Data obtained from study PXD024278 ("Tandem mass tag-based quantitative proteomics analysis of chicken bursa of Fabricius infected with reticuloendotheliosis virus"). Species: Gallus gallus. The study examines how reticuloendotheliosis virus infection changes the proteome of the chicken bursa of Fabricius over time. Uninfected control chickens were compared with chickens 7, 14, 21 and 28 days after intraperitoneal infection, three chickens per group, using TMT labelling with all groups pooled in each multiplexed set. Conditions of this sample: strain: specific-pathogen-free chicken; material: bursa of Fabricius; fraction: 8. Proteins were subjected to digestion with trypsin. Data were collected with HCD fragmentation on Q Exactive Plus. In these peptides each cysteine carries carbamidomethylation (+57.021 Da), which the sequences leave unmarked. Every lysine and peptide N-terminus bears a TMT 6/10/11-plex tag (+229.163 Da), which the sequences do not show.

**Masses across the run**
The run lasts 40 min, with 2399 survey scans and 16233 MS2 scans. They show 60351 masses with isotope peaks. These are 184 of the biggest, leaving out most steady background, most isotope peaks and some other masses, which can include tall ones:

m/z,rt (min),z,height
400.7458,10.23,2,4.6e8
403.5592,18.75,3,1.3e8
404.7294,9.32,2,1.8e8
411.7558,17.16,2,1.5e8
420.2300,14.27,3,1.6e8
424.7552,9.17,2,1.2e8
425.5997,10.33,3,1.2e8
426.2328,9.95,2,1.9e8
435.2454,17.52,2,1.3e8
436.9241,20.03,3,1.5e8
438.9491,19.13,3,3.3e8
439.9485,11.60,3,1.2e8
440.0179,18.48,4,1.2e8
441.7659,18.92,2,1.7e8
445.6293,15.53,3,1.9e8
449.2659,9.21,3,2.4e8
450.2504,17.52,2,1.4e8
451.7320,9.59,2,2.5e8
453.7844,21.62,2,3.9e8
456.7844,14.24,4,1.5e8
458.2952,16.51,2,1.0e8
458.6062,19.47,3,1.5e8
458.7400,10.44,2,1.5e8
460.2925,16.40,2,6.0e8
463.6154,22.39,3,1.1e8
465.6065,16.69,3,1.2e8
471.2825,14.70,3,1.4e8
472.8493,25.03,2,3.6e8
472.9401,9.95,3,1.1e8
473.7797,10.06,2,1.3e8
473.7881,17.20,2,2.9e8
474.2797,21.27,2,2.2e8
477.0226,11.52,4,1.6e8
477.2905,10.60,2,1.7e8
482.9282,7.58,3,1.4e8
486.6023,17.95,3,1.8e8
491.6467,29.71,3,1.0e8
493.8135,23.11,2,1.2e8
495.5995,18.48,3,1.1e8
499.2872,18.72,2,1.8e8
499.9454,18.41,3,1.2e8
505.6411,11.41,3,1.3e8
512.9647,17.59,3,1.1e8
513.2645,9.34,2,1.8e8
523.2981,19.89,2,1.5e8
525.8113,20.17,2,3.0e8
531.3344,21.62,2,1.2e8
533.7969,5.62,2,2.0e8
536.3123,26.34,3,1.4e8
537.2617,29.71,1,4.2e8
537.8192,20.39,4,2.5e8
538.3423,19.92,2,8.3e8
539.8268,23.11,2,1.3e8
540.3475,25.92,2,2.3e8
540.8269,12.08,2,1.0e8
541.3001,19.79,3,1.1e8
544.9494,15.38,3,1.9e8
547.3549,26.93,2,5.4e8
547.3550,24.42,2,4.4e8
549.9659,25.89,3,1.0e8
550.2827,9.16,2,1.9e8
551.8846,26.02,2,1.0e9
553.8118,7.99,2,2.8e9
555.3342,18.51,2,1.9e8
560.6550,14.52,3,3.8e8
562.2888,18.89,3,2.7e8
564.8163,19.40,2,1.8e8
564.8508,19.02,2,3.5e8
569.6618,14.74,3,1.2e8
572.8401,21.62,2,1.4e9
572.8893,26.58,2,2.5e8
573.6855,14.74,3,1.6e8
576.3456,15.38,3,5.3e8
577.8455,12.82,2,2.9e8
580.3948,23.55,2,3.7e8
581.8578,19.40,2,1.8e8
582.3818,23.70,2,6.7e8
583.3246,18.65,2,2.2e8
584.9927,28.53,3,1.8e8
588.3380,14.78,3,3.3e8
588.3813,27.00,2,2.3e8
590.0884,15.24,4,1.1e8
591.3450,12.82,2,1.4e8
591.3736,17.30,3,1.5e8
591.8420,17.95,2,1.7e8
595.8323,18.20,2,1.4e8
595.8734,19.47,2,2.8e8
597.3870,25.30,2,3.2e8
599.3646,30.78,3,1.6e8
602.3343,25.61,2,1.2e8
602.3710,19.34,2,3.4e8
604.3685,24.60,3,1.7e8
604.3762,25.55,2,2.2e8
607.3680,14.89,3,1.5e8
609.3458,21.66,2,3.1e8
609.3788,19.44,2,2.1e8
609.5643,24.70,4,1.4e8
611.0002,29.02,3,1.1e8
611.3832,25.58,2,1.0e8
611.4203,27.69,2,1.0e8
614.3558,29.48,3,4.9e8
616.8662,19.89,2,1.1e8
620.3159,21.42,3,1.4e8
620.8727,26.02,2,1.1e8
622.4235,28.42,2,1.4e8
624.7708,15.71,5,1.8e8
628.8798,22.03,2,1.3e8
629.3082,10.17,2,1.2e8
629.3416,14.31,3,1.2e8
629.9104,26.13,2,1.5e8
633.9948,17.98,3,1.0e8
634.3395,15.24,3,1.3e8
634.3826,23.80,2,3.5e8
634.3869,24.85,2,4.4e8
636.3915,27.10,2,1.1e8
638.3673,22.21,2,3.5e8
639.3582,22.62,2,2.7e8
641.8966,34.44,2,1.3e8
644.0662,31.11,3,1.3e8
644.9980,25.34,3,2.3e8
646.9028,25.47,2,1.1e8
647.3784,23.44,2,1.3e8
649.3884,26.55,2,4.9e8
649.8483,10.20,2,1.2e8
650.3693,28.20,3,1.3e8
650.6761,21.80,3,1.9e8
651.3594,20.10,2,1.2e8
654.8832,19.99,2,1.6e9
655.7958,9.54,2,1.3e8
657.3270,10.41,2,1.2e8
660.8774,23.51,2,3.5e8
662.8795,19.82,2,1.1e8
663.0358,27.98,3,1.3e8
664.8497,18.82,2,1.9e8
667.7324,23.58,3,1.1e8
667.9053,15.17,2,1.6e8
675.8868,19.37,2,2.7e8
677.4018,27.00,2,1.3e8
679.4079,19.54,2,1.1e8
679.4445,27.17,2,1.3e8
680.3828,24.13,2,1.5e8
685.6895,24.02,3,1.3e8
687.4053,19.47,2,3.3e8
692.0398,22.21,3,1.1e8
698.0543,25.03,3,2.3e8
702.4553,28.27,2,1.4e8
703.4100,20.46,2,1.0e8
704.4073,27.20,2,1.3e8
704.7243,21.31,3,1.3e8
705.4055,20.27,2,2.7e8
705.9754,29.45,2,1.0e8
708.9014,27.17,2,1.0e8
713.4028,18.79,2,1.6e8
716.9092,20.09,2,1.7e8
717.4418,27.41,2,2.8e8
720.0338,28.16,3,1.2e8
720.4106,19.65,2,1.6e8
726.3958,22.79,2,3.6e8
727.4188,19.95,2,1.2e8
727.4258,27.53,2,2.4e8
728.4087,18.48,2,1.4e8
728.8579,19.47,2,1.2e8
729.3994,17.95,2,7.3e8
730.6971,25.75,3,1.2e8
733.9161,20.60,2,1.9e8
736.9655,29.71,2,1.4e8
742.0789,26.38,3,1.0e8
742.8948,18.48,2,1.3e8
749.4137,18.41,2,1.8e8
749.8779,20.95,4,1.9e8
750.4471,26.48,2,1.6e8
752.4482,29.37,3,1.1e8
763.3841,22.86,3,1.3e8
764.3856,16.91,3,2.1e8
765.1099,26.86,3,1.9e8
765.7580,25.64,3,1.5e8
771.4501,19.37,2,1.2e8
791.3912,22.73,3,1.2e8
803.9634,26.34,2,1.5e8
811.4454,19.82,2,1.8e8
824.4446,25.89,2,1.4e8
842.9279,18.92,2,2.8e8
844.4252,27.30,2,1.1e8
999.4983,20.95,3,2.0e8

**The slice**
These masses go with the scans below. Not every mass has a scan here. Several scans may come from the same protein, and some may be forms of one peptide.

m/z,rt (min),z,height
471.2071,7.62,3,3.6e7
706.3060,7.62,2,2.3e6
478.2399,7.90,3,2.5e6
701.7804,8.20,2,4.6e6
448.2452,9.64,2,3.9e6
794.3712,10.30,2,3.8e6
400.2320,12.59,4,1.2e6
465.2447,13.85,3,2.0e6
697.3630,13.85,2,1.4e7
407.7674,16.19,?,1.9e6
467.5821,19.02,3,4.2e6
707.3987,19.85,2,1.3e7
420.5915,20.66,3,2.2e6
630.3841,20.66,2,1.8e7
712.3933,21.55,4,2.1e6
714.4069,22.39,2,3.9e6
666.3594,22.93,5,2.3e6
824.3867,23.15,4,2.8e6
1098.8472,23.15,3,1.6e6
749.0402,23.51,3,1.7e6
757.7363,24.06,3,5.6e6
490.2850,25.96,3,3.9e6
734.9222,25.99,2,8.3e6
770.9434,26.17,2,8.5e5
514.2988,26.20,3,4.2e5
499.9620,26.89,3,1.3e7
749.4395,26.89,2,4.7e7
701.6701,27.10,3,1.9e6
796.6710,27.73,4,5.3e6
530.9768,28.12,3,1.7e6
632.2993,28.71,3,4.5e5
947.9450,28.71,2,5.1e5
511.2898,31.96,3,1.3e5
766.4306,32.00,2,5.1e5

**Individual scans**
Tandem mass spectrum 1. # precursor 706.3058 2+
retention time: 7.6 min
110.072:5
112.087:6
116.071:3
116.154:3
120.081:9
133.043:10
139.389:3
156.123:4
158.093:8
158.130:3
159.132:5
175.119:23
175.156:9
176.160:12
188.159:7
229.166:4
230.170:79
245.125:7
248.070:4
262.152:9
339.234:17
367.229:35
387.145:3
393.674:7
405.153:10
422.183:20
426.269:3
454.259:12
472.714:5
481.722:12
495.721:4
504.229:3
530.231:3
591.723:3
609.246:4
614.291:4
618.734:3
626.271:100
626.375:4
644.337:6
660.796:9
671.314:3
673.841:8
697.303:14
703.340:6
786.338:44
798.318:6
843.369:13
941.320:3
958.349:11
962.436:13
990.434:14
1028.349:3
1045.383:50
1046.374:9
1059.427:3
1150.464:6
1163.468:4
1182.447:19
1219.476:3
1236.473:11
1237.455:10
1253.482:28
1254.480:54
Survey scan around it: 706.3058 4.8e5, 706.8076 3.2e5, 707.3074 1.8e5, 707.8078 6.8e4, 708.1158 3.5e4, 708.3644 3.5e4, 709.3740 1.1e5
Labelled peaks: 175.119: y1; 262.152: y2; 422.183: y3; 626.271: y5; 798.318: y7; 958.349: y8; 1045.383: y9; 367.229: b1; 454.259: b2; 614.291: b3; 671.314: b4; 786.338: b5; 393.674: b5^2; 843.369: b6; 990.434: b7; 495.721: b7^2; 1150.464: b8; 158.093: y1-17; 245.125: y2-17; 405.153: y3-17; 609.246: y5-17; 941.320: y8-17; 1028.349: y9-17; 1219.476: b9-18; 339.234: a1; 426.269: a2; 962.436: a7; 697.303: prec-18^2; 248.070: int. SC; 110.072: Imm-H; 112.087: Imm-R-17; 120.081: Imm-F; 133.043: Imm-C(cam); 230.170: whole tag
Peptide call: HSCGDGFCSR
Conf.: secure
Runners-up: none in contention
From: Fibrillin-1 (FBN1, A0A8V0ZDK1)

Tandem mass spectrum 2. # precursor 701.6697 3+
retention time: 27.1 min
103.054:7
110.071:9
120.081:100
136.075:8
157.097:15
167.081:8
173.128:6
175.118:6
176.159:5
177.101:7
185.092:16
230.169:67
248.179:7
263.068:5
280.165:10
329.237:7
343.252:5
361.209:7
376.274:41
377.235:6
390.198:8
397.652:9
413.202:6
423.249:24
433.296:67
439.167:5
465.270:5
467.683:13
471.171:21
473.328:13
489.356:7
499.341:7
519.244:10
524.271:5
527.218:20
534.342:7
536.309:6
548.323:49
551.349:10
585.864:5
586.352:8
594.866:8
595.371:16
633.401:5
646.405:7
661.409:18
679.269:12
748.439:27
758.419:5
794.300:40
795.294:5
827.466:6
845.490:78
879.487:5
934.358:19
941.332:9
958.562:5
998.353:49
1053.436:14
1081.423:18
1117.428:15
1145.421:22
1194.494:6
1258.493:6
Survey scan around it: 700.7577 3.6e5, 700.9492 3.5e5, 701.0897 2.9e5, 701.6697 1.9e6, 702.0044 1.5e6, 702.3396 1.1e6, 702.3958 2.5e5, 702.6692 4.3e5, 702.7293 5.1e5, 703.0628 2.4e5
Labelled peaks: 376.274: y1; 433.296: y2; 548.323: y3; 661.409: y4; 748.439: y5; 845.490: y6; 423.249: y6^2; 958.562: y7; 390.198: b1; 519.244: b2; 679.269: b3; 794.300: b4; 941.332: b5; 998.353: b6; 1145.421: b7; 1258.493: b8; 827.466: y6-18; 934.358: b6-64; 1081.423: b7-64; 1117.428: a7; 157.097: int. PS-28; 167.081: int. PS-18; 185.092: int. PS; 263.068: int. DM(ox); 413.202: int. PSLD; 120.081: Imm-F; 230.169: whole tag
Peptide call: CECDM(ox)GFLPSLDGK
Conf.: secure
Runners-up: none in contention
From: Fibrillin-1 (FBN1, A0A8V0ZDK1)

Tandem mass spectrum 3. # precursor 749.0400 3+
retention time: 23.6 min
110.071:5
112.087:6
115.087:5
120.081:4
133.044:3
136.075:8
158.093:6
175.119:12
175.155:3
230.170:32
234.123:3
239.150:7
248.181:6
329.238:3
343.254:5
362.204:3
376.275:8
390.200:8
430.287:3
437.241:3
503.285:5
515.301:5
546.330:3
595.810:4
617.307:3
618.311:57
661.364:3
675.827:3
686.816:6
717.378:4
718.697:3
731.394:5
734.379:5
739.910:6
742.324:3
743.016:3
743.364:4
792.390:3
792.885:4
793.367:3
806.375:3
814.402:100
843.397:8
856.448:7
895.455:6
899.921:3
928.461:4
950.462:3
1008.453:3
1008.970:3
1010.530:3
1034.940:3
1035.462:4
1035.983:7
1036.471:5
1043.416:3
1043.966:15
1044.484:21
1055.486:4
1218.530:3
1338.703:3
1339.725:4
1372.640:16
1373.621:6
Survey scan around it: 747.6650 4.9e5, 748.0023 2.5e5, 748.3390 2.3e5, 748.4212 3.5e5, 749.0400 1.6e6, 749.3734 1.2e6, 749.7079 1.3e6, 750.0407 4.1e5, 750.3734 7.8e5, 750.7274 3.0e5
Labelled peaks: 175.119: y1; 661.364: y6; 895.455: y8; 1055.486: y9; 1372.640: y12; 686.816: y12^2; 814.402: y14^2; 928.461: y16^2; 390.200: b1; 503.285: b2; 618.311: b3; 717.378: b4; 437.241: b5^2; 595.810: b8^2; 675.827: b9^2; 792.885: b11^2; 843.397: b12^2; 950.462: b14^2; 1035.983: b16^2; 158.093: y1-17; 856.448: b5-17; 1010.530: b7-17; 362.204: a1; 743.364: prec-17^3; 112.087: Imm-R-17; 120.081: Imm-F; 133.044: Imm-C(cam); 136.075: Imm-Y; 230.170: whole tag
Peptide call: CIDVRPGYCFSTLTNGR
Conf.: secure
Runners-up: none in contention
From: Fibrillin-1 (FBN1, A0A8V0ZDK1)

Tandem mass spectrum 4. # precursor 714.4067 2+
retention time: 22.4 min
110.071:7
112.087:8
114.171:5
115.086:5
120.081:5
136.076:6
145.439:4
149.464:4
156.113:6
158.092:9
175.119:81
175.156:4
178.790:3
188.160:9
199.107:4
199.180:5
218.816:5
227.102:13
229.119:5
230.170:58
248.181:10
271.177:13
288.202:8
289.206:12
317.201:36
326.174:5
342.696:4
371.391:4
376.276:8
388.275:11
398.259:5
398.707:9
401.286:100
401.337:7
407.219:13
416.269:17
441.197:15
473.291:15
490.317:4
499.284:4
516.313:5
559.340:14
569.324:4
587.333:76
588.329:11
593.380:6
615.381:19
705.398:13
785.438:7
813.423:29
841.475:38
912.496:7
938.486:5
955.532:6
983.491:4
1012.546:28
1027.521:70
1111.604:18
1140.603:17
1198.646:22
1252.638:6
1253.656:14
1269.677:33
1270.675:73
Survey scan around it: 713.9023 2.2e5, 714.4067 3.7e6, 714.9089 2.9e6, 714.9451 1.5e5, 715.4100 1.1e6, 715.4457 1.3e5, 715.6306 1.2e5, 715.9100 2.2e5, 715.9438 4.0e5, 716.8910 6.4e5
Labelled peaks: 175.119: y1; 288.202: y2; 401.286: y3; 516.313: y4; 615.381: y5; 841.475: y7; 1012.546: y9; 1111.604: y10; 317.201: b1; 416.269: b2; 473.291: b3; 587.333: b4; 813.423: b6; 912.496: b7; 1027.521: b8; 1140.603: b9; 158.092: y1-17; 271.177: y2-17; 499.284: y4-17; 938.486: y8-17; 398.259: b2-18; 569.324: b4-18; 289.206: a1; 388.275: a2; 559.340: a4; 785.438: a6; 705.398: prec-18^2; 199.107: int. PE-28; 227.102: int. PE; 229.119: int. EV; 441.197: int. PEVD; 112.087: Imm-R-17; 230.170: whole tag
Peptide call: SVGNPEVDLIR
Conf.: secure
Runners-up: none in contention
From: Scavenger receptor class B member 2 (SCARB2, E1BRR6)

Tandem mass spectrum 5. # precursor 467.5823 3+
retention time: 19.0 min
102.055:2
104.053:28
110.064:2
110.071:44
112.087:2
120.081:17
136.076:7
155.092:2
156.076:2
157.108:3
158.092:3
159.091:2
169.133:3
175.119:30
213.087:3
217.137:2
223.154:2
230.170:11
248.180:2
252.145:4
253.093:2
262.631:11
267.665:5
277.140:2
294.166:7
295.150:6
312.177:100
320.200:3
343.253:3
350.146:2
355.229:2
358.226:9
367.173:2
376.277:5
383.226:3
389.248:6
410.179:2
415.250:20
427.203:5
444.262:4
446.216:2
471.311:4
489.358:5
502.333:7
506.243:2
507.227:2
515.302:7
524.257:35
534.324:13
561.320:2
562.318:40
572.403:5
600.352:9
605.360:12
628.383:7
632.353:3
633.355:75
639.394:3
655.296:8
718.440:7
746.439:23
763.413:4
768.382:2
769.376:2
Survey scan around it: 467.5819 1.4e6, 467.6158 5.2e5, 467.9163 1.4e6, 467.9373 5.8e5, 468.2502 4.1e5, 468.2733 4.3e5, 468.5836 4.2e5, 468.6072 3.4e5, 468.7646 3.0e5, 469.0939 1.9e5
Labelled peaks: 175.119: y1; 312.177: y2; 427.203: y3; 524.257: y4; 262.631: y4^2; 655.296: y5; 768.382: y6; 358.226: b1; 415.250: b2; 562.318: b3; 633.355: b4; 746.439: b5; 157.108: y1-18; 158.092: y1-17; 294.166: y2-18; 295.150: y2-17; 410.179: y3-17; 506.243: y4-18; 507.227: y4-17; 534.324: a3; 605.360: a4; 718.440: a5; 213.087: int. PD; 253.093: int. DH; 350.146: int. PDH; 104.053: Imm-M; 110.071: Imm-H; 112.087: Imm-R-17; 120.081: Imm-F; 230.170: whole tag
Peptide call: QGFALMPDHR
Conf.: secure
Runners-up: none in contention
From: Fibrillin-1 (FBN1, A0A8V0ZDK1)

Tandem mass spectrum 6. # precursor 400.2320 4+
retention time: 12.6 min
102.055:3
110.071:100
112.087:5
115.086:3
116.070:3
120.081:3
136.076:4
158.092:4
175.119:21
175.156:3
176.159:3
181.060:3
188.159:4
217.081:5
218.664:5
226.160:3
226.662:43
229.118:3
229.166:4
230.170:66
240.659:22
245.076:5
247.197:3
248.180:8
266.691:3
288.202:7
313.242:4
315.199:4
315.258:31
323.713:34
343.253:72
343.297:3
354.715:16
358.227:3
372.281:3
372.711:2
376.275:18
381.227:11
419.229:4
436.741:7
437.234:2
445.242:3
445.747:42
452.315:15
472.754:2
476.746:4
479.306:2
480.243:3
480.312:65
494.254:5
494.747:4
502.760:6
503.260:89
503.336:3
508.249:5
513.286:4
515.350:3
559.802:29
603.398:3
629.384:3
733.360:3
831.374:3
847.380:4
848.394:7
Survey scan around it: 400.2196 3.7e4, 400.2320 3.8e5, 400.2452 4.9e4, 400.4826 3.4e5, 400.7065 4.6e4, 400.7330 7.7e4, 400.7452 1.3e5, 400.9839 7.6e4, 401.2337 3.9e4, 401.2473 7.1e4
Labelled peaks: 175.119: y1; 266.691: y2^2; 445.747: y5^2; 559.802: y7^2; 343.253: b1; 480.312: b2; 240.659: b2^2; 354.715: b4^2; 158.092: y1-17; 515.350: y2-17; 315.199: y3-18^2; 436.741: y5-18^2; 437.234: y5-17^2; 315.258: a1; 452.315: a2; 217.081: int. ED-28; 229.118: int. VE; 245.076: int. ED; 102.055: Imm-E; 110.071: Imm-H; 112.087: Imm-R-17; 230.170: whole tag
Peptide call: LHVENEDKR
Conf.: probable
Runners-up: none in contention
From: Coatomer subunit delta (ARCN1, Q5ZL57)

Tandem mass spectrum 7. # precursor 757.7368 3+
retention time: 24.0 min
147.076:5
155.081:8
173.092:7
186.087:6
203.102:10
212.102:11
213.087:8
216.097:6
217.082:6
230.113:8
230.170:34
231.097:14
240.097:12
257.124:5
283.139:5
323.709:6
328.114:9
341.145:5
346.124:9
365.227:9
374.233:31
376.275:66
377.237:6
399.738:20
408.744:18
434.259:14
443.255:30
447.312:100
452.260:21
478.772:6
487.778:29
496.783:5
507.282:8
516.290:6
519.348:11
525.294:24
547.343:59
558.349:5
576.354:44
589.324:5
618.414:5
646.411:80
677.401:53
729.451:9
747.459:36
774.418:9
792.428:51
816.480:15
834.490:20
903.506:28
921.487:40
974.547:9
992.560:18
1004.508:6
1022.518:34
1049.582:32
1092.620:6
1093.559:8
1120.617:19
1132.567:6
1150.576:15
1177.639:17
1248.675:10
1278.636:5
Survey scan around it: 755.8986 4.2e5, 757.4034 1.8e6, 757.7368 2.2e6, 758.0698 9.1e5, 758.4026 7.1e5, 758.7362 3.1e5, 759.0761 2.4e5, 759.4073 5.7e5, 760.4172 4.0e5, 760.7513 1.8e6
Labelled peaks: 376.275: y1; 447.312: y2; 576.354: y3; 677.401: y4; 792.428: y5; 1022.518: y7; 1093.559: y8; 1150.576: y9; 1278.636: y11; 377.237: b1; 434.259: b2; 547.343: b3; 646.411: b4; 747.459: b5; 834.490: b6; 992.560: b8; 1049.582: b9; 1120.617: b10; 1177.639: b11; 1248.675: b12; 558.349: y3-18; 774.418: y5-18; 1004.508: y7-18; 1132.567: y9-18; 729.451: b5-18; 816.480: b6-18; 903.506: b7-18; 974.547: b8-18; 519.348: a3; 618.414: a4; 1092.620: a10; 155.081: int. AT-18; 173.092: int. AT; 186.087: int. GAG; 203.102: int. TE-28; 212.102: int. GAT-18; 213.087: int. TE-18; 216.097: int. SAG; 217.082: int. DT; 230.113: int. GAT; 231.097: int. TE; 257.124: int. AGAG; 328.114: int. TED-18; 346.124: int. TED; 230.170: whole tag
Peptide call: FGIVTSSAGAGATEDTEAK selected as M+1
Conf.: secure
Runners-up: none in contention
From: SAP domain-containing ribonucleoprotein (SARNP, Q5ZLP5)

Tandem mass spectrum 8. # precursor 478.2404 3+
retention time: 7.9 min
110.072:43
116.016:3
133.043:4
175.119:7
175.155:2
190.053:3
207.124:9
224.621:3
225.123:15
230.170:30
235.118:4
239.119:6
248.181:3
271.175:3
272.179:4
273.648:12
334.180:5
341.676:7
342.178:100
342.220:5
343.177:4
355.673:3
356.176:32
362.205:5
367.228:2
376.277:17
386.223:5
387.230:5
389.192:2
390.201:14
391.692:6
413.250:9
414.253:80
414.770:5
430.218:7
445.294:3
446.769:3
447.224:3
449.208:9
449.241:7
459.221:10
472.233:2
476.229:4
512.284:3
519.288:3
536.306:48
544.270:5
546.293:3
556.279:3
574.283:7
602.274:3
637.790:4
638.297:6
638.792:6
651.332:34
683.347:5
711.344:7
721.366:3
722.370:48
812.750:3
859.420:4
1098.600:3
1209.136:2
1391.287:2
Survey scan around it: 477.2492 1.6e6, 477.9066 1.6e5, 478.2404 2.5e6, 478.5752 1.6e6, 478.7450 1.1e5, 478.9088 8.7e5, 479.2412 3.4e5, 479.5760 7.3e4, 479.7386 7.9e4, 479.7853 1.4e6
Labelled peaks: 376.277: y1; 536.306: y2; 651.332: y3; 722.370: y4; 430.218: y5^2; 390.201: b1; 574.283: b3; 711.344: b4; 356.176: b4^2; 391.692: b5^2; 449.208: b6^2; 459.221: b2-18; 556.279: b3-18; 362.205: a1; 449.241: a2; 546.293: a3; 683.347: a4; 472.233: prec-18^3; 207.124: int. PH-28; 235.118: int. PH; 110.072: Imm-H; 133.043: Imm-C(cam); 230.170: whole tag
Peptide call: CSPHADCK
Conf.: secure
Runners-up: none in contention
From: Fibrillin-1 (FBN1, A0A8V0ZDK1)

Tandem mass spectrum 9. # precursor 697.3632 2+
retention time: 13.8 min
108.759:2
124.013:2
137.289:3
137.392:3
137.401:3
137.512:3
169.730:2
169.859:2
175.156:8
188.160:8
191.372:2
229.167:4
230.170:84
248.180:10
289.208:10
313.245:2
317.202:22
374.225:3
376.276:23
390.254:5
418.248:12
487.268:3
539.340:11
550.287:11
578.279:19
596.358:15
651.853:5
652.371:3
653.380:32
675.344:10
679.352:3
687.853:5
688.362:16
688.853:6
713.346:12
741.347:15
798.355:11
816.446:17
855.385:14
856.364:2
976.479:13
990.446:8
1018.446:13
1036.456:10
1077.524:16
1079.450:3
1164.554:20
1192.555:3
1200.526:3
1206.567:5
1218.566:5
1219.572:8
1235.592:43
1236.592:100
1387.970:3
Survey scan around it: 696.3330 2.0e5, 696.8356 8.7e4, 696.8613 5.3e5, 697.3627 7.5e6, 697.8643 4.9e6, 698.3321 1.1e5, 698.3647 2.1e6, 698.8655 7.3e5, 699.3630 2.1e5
Labelled peaks: 376.276: y1; 539.340: y2; 596.358: y3; 653.380: y4; 816.446: y5; 976.479: y6; 1077.524: y7; 317.202: b1; 418.248: b2; 578.279: b3; 741.347: b4; 798.355: b5; 855.385: b6; 1018.446: b7; 289.208: a1; 390.254: a2; 550.287: a3; 713.346: a4; 688.362: prec-18^2; 688.853: prec-17^2; 230.170: whole tag
Peptide call: STCYGGYK
Conf.: secure
Runners-up: none in contention
From: Fibrillin-1 (FBN1, A0A8V0ZDK1)

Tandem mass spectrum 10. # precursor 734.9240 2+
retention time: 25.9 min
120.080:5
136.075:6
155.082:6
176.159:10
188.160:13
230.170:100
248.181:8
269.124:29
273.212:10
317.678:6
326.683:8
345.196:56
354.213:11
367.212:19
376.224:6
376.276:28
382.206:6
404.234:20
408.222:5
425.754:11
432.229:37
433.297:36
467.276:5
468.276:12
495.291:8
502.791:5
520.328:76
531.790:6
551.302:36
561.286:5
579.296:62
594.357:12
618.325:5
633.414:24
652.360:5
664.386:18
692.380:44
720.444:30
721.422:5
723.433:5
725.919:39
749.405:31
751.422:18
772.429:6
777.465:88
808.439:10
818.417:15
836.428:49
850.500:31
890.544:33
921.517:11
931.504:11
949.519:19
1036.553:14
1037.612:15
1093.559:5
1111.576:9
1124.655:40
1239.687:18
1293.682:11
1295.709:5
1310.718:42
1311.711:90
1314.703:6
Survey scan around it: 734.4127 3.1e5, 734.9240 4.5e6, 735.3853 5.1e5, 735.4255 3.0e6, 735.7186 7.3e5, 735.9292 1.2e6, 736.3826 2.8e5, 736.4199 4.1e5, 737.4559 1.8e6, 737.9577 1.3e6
Labelled peaks: 376.276: y1; 433.297: y2; 520.328: y3; 633.414: y4; 720.444: y5; 777.465: y6; 890.544: y7; 1037.612: y8; 1124.655: y9; 345.196: b1; 432.229: b2; 579.296: b3; 692.380: b4; 749.405: b5; 836.428: b6; 949.519: b7; 1036.553: b8; 1093.559: b9; 561.286: b3-18; 818.417: b6-18; 931.504: b7-18; 404.234: a2; 551.302: a3; 664.386: a4; 808.439: a6; 921.517: a7; 725.919: prec-18^2; 120.080: Imm-F; 230.170: whole tag
Peptide call: DSFLGSISGK
Conf.: secure
Runners-up: none in contention
From: Isoleucine--tRNA ligase, mitochondrial (IARS2, Q5ZKA2)

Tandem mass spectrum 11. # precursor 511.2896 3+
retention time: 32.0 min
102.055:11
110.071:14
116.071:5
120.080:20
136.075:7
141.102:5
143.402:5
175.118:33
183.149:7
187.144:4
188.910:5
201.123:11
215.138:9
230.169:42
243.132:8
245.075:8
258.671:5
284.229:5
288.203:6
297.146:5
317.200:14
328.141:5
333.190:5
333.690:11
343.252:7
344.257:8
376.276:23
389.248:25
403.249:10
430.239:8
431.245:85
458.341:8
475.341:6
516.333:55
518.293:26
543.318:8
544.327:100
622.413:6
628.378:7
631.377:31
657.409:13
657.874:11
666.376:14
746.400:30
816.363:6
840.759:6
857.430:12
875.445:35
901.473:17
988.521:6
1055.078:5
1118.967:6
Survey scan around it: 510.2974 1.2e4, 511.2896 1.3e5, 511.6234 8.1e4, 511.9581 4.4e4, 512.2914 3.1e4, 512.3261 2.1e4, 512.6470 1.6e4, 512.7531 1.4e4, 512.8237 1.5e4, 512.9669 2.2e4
Labelled peaks: 175.118: y1; 288.203: y2; 389.248: y3; 518.293: y4; 631.377: y5; 746.400: y6; 875.445: y7; 988.521: y8; 317.200: b1; 431.245: b2; 544.327: b3; 657.409: b4; 901.473: b6; 857.430: y7-18; 403.249: a2; 516.333: a3; 187.144: int. TL-28; 215.138: int. TL; 243.132: int. LE; 245.075: int. ED; 102.055: Imm-E; 230.169: whole tag
Peptide call: SNILEDLETLR
Conf.: secure
Runners-up: none in contention
From: Coatomer subunit delta (ARCN1, Q5ZL57)

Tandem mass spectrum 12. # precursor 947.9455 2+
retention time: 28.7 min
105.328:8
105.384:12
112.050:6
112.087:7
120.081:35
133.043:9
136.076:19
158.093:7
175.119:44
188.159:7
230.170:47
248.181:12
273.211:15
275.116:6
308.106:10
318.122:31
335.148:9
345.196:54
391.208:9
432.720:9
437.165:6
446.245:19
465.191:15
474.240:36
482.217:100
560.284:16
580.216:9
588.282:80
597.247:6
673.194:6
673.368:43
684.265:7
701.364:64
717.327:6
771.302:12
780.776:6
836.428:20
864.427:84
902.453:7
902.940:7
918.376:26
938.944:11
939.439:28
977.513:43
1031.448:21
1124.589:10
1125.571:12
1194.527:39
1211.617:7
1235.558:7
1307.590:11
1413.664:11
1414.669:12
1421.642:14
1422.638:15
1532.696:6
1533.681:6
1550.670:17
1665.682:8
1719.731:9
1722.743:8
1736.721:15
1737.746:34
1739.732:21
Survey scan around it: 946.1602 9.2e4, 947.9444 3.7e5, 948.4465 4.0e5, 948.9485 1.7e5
Labelled peaks: 175.119: y1; 335.148: y2; 482.217: y3; 597.247: y4; 684.265: y5; 771.302: y6; 918.376: y7; 1031.448: y8; 1194.527: y9; 1307.590: y10; 1421.642: y11; 1550.670: y12; 345.196: b1; 474.240: b2; 588.282: b3; 701.364: b4; 864.427: b5; 977.513: b6; 1124.589: b7; 1211.617: b8; 1413.664: b10; 158.093: y1-17; 318.122: y2-17; 465.191: y3-17; 580.216: y4-17; 1532.696: y12-18; 1533.681: y12-17; 446.245: a2; 560.284: a3; 673.368: a4; 836.428: a5; 938.944: prec-18^2; 939.439: prec-17^2; 308.106: int. FC; 437.165: int. FSSD; 112.087: Imm-R-17; 120.081: Imm-F; 133.043: Imm-C(cam); 136.076: Imm-Y; 230.170: whole tag; 1414.669: b10+i; 1422.638: y11+i
Peptide call: DENIYIFSSDFCR
Conf.: secure
Runners-up: none in contention
From: Scavenger receptor class B member 2 (SCARB2, E1BRR6)

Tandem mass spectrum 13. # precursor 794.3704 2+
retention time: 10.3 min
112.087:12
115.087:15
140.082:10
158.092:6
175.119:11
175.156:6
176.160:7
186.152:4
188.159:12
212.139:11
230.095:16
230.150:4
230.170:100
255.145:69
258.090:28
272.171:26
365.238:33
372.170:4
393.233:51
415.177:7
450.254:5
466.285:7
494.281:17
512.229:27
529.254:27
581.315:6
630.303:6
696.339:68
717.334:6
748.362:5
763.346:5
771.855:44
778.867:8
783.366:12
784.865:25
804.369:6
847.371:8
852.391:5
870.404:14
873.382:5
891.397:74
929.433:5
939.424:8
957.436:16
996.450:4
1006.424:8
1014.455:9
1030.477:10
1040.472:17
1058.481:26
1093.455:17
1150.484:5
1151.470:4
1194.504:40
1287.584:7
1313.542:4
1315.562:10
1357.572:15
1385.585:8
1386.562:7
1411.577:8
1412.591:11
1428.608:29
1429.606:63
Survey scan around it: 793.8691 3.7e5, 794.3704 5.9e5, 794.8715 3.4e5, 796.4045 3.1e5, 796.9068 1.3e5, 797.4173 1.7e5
Labelled peaks: 175.119: y1; 272.171: y2; 529.254: y4; 630.303: y5; 717.334: y6; 804.369: y7; 891.397: y8; 1006.424: y9; 1093.455: y10; 1194.504: y11; 393.233: b1; 494.281: b2; 581.315: b3; 696.339: b4; 783.366: b5; 870.404: b6; 957.436: b7; 1058.481: b8; 1315.562: b10; 158.092: y1-17; 255.145: y2-17; 415.177: y3-17; 512.229: y4-17; 873.382: y8-18; 852.391: b6-18; 939.424: b7-18; 1040.472: b8-18; 365.238: a1; 466.285: a2; 784.865: prec-18^2; 230.095: int. PC-28; 258.090: int. PC; 112.087: Imm-R-17; 230.170: whole tag
Peptide call: YTSDSSSTPCPR selected as M+1
Conf.: secure
Runners-up: none in contention
From: Isoleucine--tRNA ligase, mitochondrial (IARS2, Q5ZKA2)

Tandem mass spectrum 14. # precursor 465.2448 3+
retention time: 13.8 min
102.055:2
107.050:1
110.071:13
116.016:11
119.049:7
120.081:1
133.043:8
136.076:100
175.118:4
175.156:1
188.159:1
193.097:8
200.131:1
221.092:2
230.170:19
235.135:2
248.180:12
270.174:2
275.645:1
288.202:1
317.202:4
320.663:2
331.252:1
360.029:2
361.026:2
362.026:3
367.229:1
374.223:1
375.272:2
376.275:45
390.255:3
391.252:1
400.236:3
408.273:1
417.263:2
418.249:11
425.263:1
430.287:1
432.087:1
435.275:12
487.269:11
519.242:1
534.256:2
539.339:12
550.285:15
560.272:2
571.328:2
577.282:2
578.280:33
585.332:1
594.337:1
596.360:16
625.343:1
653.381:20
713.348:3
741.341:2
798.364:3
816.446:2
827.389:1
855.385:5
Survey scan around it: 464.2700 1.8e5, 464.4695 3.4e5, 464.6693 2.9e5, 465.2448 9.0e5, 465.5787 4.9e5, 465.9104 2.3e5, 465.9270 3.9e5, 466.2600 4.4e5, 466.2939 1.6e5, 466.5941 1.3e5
The same neutral mass as scan 9, in a different charge state and at about the same time. Recurring here: that scan's b4, b5, b6, y1, y2, y3, y4 and y5.
Labelled peaks: 376.275: y1; 539.339: y2; 270.174: y2^2; 596.360: y3; 653.381: y4; 816.446: y5; 317.202: b1; 418.249: b2; 578.280: b3; 741.341: b4; 798.364: b5; 855.385: b6; 400.236: b2-18; 560.272: b3-18; 390.255: a2; 550.285: a3; 713.348: a4; 827.389: a6; 193.097: int. YG-28; 221.092: int. YG; 133.043: Imm-C(cam); 136.076: Imm-Y; 230.170: whole tag
Peptide call: STCYGGYK
Conf.: secure
Runners-up: none in contention
From: Fibrillin-1 (FBN1, A0A8V0ZDK1)

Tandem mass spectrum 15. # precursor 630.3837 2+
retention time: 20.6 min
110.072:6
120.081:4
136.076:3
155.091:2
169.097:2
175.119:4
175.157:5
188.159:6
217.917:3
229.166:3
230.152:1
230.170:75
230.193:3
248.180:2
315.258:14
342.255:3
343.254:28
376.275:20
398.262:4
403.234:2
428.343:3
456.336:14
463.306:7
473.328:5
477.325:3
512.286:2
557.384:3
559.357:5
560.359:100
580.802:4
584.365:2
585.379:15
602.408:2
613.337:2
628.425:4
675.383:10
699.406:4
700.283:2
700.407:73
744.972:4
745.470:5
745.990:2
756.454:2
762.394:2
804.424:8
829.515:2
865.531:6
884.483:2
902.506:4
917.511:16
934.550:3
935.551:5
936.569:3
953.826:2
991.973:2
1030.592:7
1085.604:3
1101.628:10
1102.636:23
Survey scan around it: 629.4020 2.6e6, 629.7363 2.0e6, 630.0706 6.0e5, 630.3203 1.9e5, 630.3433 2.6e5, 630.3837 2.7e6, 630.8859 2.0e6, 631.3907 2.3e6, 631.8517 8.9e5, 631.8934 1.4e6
Labelled peaks: 376.275: y1; 463.306: y2; 560.359: y3; 675.383: y4; 804.424: y5; 917.511: y6; 343.254: b1; 456.336: b2; 585.379: b3; 700.407: b4; 884.483: b6; 315.258: a1; 428.343: a2; 557.384: a3; 230.170: whole tag
Peptide call: LLEDPSK
Conf.: secure
Runners-up: none in contention
From: SWI/SNF related BAF chromatin remodeling complex subunit D2 (SMARCD2, A0A8V1A5P7)

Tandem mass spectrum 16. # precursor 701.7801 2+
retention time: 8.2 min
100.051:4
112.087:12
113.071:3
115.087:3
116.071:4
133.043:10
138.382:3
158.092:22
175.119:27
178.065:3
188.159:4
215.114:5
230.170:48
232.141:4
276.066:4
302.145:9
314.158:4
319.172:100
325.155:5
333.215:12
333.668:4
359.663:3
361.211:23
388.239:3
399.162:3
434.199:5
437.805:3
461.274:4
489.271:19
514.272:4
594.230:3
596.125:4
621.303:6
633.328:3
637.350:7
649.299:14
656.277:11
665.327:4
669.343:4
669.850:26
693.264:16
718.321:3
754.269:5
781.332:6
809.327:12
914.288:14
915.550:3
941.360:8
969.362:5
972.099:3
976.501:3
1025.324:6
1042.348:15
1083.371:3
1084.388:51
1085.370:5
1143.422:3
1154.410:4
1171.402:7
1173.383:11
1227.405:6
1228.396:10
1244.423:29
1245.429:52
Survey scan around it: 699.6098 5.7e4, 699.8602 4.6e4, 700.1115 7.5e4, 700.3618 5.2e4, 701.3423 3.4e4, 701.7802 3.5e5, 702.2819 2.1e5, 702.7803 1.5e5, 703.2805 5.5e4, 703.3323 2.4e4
Labelled peaks: 175.119: y1; 232.141: y2; 319.172: y3; 434.199: y4; 594.230: y5; 754.269: y6; 914.288: y7; 1042.348: y8; 361.211: b1; 489.271: b2; 649.299: b3; 809.327: b4; 969.362: b5; 1084.388: b6; 158.092: y1-17; 215.114: y2-17; 302.145: y3-17; 1025.324: y8-17; 333.215: a1; 461.274: a2; 621.303: a3; 781.332: a4; 941.360: a5; 693.264: prec-17^2; 276.066: int. CD; 596.125: int. CCCD; 112.087: Imm-R-17; 133.043: Imm-C(cam); 230.170: whole tag
Peptide call: MQCCCDSGR
Conf.: secure
Runners-up: none in contention
From: Fibrillin-1 (FBN1, A0A8V0ZDK1)

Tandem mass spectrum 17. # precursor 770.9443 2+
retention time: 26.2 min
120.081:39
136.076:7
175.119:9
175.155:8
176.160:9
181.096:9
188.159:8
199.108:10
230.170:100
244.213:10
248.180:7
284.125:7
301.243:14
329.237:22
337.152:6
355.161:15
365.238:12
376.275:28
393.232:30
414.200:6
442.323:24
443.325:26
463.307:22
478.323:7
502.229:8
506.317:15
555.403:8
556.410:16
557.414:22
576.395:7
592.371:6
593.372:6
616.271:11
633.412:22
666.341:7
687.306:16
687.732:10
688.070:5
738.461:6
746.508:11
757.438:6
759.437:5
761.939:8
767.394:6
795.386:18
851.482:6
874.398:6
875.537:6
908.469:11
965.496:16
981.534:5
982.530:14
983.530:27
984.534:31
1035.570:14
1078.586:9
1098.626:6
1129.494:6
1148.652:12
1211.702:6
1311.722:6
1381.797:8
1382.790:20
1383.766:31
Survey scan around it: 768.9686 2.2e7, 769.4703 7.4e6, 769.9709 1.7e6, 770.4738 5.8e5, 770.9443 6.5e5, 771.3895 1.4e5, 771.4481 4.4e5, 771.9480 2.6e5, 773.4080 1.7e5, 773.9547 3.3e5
Labelled peaks: 376.275: y1; 463.307: y2; 576.395: y3; 633.412: y4; 875.537: y6; 1035.570: y7; 1148.652: y8; 393.232: b1; 506.317: b2; 666.341: b3; 795.386: b4; 908.469: b5; 965.496: b6; 1078.586: b7; 365.238: a1; 478.323: a2; 767.394: a4; 761.939: prec-18^2; 136.076: Imm-Y; 230.170: whole tag
Peptide call: YICELGISK
Conf.: secure
Runners-up: none in contention
From: DNA-directed RNA polymerase III subunit RPC6 (POLR3F, A0A8V0Z8C8)

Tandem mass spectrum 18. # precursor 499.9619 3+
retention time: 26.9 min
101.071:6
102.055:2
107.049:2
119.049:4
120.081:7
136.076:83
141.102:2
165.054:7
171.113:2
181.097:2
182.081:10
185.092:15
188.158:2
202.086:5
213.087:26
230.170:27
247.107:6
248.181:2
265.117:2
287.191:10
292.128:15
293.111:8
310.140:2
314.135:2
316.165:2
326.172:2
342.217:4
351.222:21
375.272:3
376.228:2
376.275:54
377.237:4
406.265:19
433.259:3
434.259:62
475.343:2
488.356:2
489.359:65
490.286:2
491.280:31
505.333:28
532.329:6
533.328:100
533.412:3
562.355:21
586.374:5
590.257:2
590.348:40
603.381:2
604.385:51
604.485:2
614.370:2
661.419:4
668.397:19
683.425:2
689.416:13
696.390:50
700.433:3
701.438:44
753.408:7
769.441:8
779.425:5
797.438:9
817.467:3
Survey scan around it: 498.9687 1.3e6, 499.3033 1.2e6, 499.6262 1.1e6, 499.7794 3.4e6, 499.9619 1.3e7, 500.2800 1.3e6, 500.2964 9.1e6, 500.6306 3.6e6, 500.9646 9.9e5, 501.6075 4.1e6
Labelled peaks: 376.275: y1; 489.359: y2; 604.385: y3; 701.438: y4; 351.222: y4^2; 287.191: b1; 434.259: b2; 533.328: b3; 696.390: b4; 797.438: b5; 586.374: y3-18; 683.425: y4-18; 342.217: y4-18^2; 779.425: b5-18; 406.265: a2; 505.333: a3; 668.397: a4; 769.441: a5; 185.092: int. PD-28; 213.087: int. PD; 247.107: int. YT-18; 265.117: int. YT; 314.135: int. TPD; 326.172: int. PDL; 120.081: Imm-F; 136.076: Imm-Y; 230.170: whole tag
Peptide call: GFVYTPDLK
Conf.: secure
Runners-up: none in contention
From: Fibrillin-1 (FBN1, A0A8V0ZDK1)

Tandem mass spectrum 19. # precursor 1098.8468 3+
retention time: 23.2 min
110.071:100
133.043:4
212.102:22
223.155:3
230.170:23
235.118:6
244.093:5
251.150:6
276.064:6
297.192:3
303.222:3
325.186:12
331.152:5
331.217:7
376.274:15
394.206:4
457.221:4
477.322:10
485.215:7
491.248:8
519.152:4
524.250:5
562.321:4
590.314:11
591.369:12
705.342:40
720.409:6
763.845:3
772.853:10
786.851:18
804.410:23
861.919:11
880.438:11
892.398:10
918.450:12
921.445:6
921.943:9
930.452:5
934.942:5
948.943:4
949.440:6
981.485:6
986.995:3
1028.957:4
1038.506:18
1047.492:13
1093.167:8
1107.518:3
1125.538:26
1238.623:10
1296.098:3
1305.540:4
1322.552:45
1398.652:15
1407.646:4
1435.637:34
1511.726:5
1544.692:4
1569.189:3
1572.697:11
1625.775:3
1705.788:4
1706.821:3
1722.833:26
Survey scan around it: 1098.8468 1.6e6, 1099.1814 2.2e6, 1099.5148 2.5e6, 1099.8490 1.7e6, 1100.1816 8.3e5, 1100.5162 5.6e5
Labelled peaks: 376.274: y1; 477.322: y2; 591.369: y3; 720.409: y4; 880.438: y5; 981.485: y6; 1038.506: y7; 1125.538: y8; 1238.623: y9; 1398.652: y10; 1511.726: y11; 1625.775: y12; 1722.833: y13; 861.919: y13^2; 930.452: y14^2; 986.995: y15^2; 331.217: b1; 491.248: b2; 590.314: b3; 705.342: b4; 804.410: b5; 918.450: b6; 1047.492: b7; 1322.552: b9; 1435.637: b10; 1572.697: b11; 786.851: b11^2; 892.398: b13^2; 948.943: b14^2; 1028.957: b15^2; 1107.518: y8-18; 921.445: y14-18^2; 921.943: y14-17^2; 303.222: a1; 562.321: a3; 1407.646: a10; 1544.692: a11; 1093.167: prec-17^3; 212.102: int. PN; 223.155: int. LH-28; 235.118: int. HP; 244.093: int. NE; 251.150: int. LH; 276.064: int. CD; 325.186: int. PNI; 485.215: int. PNIC; 519.152: int. NECD; 110.071: Imm-H; 133.043: Imm-C(cam); 230.170: whole tag; 949.440: b14^2+i
Peptide call: TCVDVNECDLHPNICLSGTCENTK
Conf.: secure
Runners-up: none in contention
From: Fibrillin-1 (FBN1, A0A8V0ZDK1)

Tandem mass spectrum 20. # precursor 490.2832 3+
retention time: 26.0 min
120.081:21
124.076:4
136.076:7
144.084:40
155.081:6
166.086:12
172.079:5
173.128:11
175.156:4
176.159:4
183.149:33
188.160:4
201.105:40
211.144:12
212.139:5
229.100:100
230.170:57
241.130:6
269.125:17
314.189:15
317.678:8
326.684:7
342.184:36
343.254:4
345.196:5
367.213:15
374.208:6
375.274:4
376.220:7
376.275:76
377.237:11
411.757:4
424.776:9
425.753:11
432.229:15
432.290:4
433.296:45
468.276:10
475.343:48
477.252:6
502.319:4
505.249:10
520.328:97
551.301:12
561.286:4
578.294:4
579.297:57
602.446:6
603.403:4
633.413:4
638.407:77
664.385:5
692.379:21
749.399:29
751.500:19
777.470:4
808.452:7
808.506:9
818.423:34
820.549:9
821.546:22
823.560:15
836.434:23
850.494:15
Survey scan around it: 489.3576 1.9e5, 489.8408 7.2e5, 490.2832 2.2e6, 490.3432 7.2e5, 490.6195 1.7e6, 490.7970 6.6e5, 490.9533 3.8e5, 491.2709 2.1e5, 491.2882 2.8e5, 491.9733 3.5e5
Same neutral mass as scan 10, at another charge and at about the same time. The peaks in common include scan 10's b4, b5, b6, y1, y2, y3, y4 and y6.
Labelled peaks: 376.275: y1; 433.296: y2; 520.328: y3; 633.413: y4; 777.470: y6; 345.196: b1; 432.229: b2; 579.297: b3; 692.379: b4; 749.399: b5; 836.434: b6; 502.319: y3-18; 561.286: b3-18; 818.423: b6-18; 551.301: a3; 664.385: a4; 120.081: Imm-F; 230.170: whole tag
Peptide call: DSFLGSISGK
Conf.: secure
Runners-up: none in contention
From: Isoleucine--tRNA ligase, mitochondrial (IARS2, Q5ZKA2)

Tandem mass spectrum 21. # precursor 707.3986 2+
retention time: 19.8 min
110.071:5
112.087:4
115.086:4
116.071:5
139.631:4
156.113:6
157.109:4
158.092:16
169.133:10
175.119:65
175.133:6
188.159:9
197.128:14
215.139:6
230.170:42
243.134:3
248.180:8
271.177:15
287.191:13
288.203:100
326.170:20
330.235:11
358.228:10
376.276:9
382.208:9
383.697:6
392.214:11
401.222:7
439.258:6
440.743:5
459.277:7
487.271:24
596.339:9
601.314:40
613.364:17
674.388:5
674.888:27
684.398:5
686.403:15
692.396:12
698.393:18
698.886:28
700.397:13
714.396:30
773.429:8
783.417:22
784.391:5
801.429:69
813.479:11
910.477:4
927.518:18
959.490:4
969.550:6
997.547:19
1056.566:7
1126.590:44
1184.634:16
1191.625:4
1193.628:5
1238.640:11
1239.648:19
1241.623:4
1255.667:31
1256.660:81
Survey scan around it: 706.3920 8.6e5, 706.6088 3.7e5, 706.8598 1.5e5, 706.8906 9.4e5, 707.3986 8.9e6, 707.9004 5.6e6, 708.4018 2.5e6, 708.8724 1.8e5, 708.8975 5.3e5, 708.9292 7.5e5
Labelled peaks: 175.119: y1; 288.203: y2; 613.364: y5; 700.397: y6; 813.479: y7; 927.518: y8; 1056.566: y9; 287.191: b1; 358.228: b2; 487.271: b3; 601.314: b4; 714.396: b5; 801.429: b6; 997.547: b8; 1126.590: b9; 157.109: y1-18; 158.092: y1-17; 271.177: y2-17; 596.339: y5-17; 783.417: b6-18; 330.235: a2; 459.277: a3; 686.403: a5; 773.429: a6; 969.550: a8; 698.393: prec-18^2; 698.886: prec-17^2; 169.133: int. PV-28; 197.128: int. PV; 215.139: int. EI-28; 243.134: int. EI; 326.170: int. PVE; 439.258: int. PVEI; 112.087: Imm-R-17; 230.170: whole tag
Peptide call: GAENLSPVEIR
Conf.: secure
Runners-up: none in contention
From: Isoleucine--tRNA ligase, mitochondrial (IARS2, Q5ZKA2)

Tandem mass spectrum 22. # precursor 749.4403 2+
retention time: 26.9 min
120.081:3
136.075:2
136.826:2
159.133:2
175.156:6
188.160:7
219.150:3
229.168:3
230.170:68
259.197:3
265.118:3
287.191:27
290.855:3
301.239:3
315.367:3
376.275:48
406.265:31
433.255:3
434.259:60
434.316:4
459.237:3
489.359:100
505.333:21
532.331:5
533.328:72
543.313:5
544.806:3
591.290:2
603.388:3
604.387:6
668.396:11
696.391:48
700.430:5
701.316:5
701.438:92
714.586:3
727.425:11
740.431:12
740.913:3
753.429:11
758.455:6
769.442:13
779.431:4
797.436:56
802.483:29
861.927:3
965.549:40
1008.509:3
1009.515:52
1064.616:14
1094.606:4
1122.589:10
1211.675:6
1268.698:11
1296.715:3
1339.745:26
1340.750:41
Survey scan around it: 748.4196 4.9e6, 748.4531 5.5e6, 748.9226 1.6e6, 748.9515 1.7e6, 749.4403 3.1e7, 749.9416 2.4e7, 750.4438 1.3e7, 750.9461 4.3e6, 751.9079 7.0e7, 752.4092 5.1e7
The same neutral mass as scan 18, at another charge and at about the same time. The peaks in common include scan 18's b2, b3, b4, b5, y1, y2, y3 and y4.
Labelled peaks: 376.275: y1; 489.359: y2; 604.387: y3; 701.438: y4; 802.483: y5; 965.549: y6; 1064.616: y7; 1211.675: y8; 287.191: b1; 434.259: b2; 533.328: b3; 696.391: b4; 797.436: b5; 1009.515: b7; 779.431: b5-18; 259.197: a1; 406.265: a2; 505.333: a3; 668.396: a4; 769.442: a5; 740.431: prec-18^2; 265.118: int. YT; 120.081: Imm-F; 136.075: Imm-Y; 230.170: whole tag
Peptide call: GFVYTPDLK
Conf.: secure
Runners-up: none in contention
From: Fibrillin-1 (FBN1, A0A8V0ZDK1)

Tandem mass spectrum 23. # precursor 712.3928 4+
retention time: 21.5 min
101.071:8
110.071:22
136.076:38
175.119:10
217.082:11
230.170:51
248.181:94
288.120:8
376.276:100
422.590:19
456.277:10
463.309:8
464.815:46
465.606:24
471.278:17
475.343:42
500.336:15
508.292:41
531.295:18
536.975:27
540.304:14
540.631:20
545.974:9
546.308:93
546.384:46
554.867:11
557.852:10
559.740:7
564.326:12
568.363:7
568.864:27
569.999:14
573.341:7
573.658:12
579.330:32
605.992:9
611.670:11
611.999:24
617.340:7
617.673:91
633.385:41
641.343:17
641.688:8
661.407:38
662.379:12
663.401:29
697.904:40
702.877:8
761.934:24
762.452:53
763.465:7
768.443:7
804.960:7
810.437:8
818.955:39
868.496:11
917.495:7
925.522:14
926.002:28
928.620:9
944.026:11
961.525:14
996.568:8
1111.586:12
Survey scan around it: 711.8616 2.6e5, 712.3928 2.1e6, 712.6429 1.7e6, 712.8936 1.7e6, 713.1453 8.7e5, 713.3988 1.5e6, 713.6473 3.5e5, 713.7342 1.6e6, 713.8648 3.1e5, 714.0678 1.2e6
Labelled peaks: 376.276: y1; 475.343: y2; 546.384: y3; 661.407: y4; 762.452: y5; 925.522: y6; 996.568: y7; 1111.586: y8; 928.620: b4; 464.815: b4^2; 500.336: b5^2; 568.864: b6^2; 633.385: b7^2; 422.590: b7^3; 697.904: b8^2; 465.606: b8^3; 761.934: b9^2; 508.292: b9^3; 818.955: b10^2; 546.308: b10^3; 868.496: b11^2; 579.330: b11^3; 926.002: b12^2; 617.673: b12^3; 961.525: b13^2; 641.343: b13^3; 810.437: b10-17^2; 917.495: b12-17^2; 217.082: int. TD; 288.120: int. TDA; 101.071: Imm-Q; 110.071: Imm-H; 136.076: Imm-Y; 230.170: whole tag
Peptide call: KLLDAHEEQNVDAYTDAVK
Conf.: secure
Runners-up: none in contention
From: NSF attachment protein alpha (NAPA, A0A1D5NUZ0)

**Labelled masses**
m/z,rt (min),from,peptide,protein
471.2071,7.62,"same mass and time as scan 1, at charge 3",HSCGDGFCSR,FBN1
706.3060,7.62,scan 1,HSCGDGFCSR,FBN1
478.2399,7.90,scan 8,CSPHADCK,FBN1
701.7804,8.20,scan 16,MQCCCDSGR,FBN1
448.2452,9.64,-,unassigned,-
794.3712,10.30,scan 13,YTSDSSSTPCPR selected as M+1,IARS2
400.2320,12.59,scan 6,LHVENEDKR,ARCN1
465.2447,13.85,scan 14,STCYGGYK,FBN1
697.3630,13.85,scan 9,STCYGGYK,FBN1
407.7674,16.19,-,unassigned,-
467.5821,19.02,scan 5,QGFALMPDHR,FBN1
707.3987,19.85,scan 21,GAENLSPVEIR,IARS2
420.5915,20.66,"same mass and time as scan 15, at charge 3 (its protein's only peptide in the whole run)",LLEDPSK,SMARCD2 (rests on one peptide)
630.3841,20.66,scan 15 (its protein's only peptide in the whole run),LLEDPSK,SMARCD2 (rests on one peptide)
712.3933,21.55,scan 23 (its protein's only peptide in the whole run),KLLDAHEEQNVDAYTDAVK,NAPA (rests on one peptide)
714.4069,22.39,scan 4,SVGNPEVDLIR,SCARB2
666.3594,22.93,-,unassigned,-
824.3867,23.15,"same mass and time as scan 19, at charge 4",TCVDVNECDLHPNICLSGTCENTK,FBN1
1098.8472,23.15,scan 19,TCVDVNECDLHPNICLSGTCENTK,FBN1
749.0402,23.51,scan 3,CIDVRPGYCFSTLTNGR,FBN1
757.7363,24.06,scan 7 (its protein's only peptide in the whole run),FGIVTSSAGAGATEDTEAK selected as M+1,SARNP (rests on one peptide)
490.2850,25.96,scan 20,DSFLGSISGK,IARS2
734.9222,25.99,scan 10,DSFLGSISGK,IARS2
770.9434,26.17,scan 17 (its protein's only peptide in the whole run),YICELGISK,POLR3F (rests on one peptide)
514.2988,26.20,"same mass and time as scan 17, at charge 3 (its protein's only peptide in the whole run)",YICELGISK,POLR3F (rests on one peptide)
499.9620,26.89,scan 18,GFVYTPDLK,FBN1
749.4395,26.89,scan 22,GFVYTPDLK,FBN1
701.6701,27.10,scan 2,CECDM(ox)GFLPSLDGK,FBN1
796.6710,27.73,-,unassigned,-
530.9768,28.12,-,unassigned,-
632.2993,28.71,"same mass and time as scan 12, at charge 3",DENIYIFSSDFCR,SCARB2
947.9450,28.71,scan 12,DENIYIFSSDFCR,SCARB2
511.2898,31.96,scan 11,SNILEDLETLR,ARCN1
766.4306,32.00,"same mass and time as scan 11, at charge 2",SNILEDLETLR,ARCN1

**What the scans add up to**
- Scans 1, 2, 3, 5, 8, 9, 14, 16, 18, 19 and 22: 9 peptides of Fibrillin-1 (FBN1, A0A8V0ZDK1). These scans cover residues 90-99, 331-347, 359-367, 658-665, 794-802, 1223-1232, 1275-1298, 1372-1379 and 1427-1440 of its 2869 residues.
- Scans 4 and 12: 2 peptides of Scavenger receptor class B member 2 (SCARB2, E1BRR6). These scans cover residues 124-134 and 263-275 of its 481 residues.
- Scans 6 and 11: 2 peptides of Coatomer subunit delta (ARCN1, Q5ZL57). These scans cover residues 74-84 and 314-322 of its 510 residues.
- Scans 10, 13, 20 and 21: 3 peptides of Isoleucine--tRNA ligase, mitochondrial (IARS2, Q5ZKA2). These scans cover residues 156-166, 872-881 and 978-989 of its 1000 residues.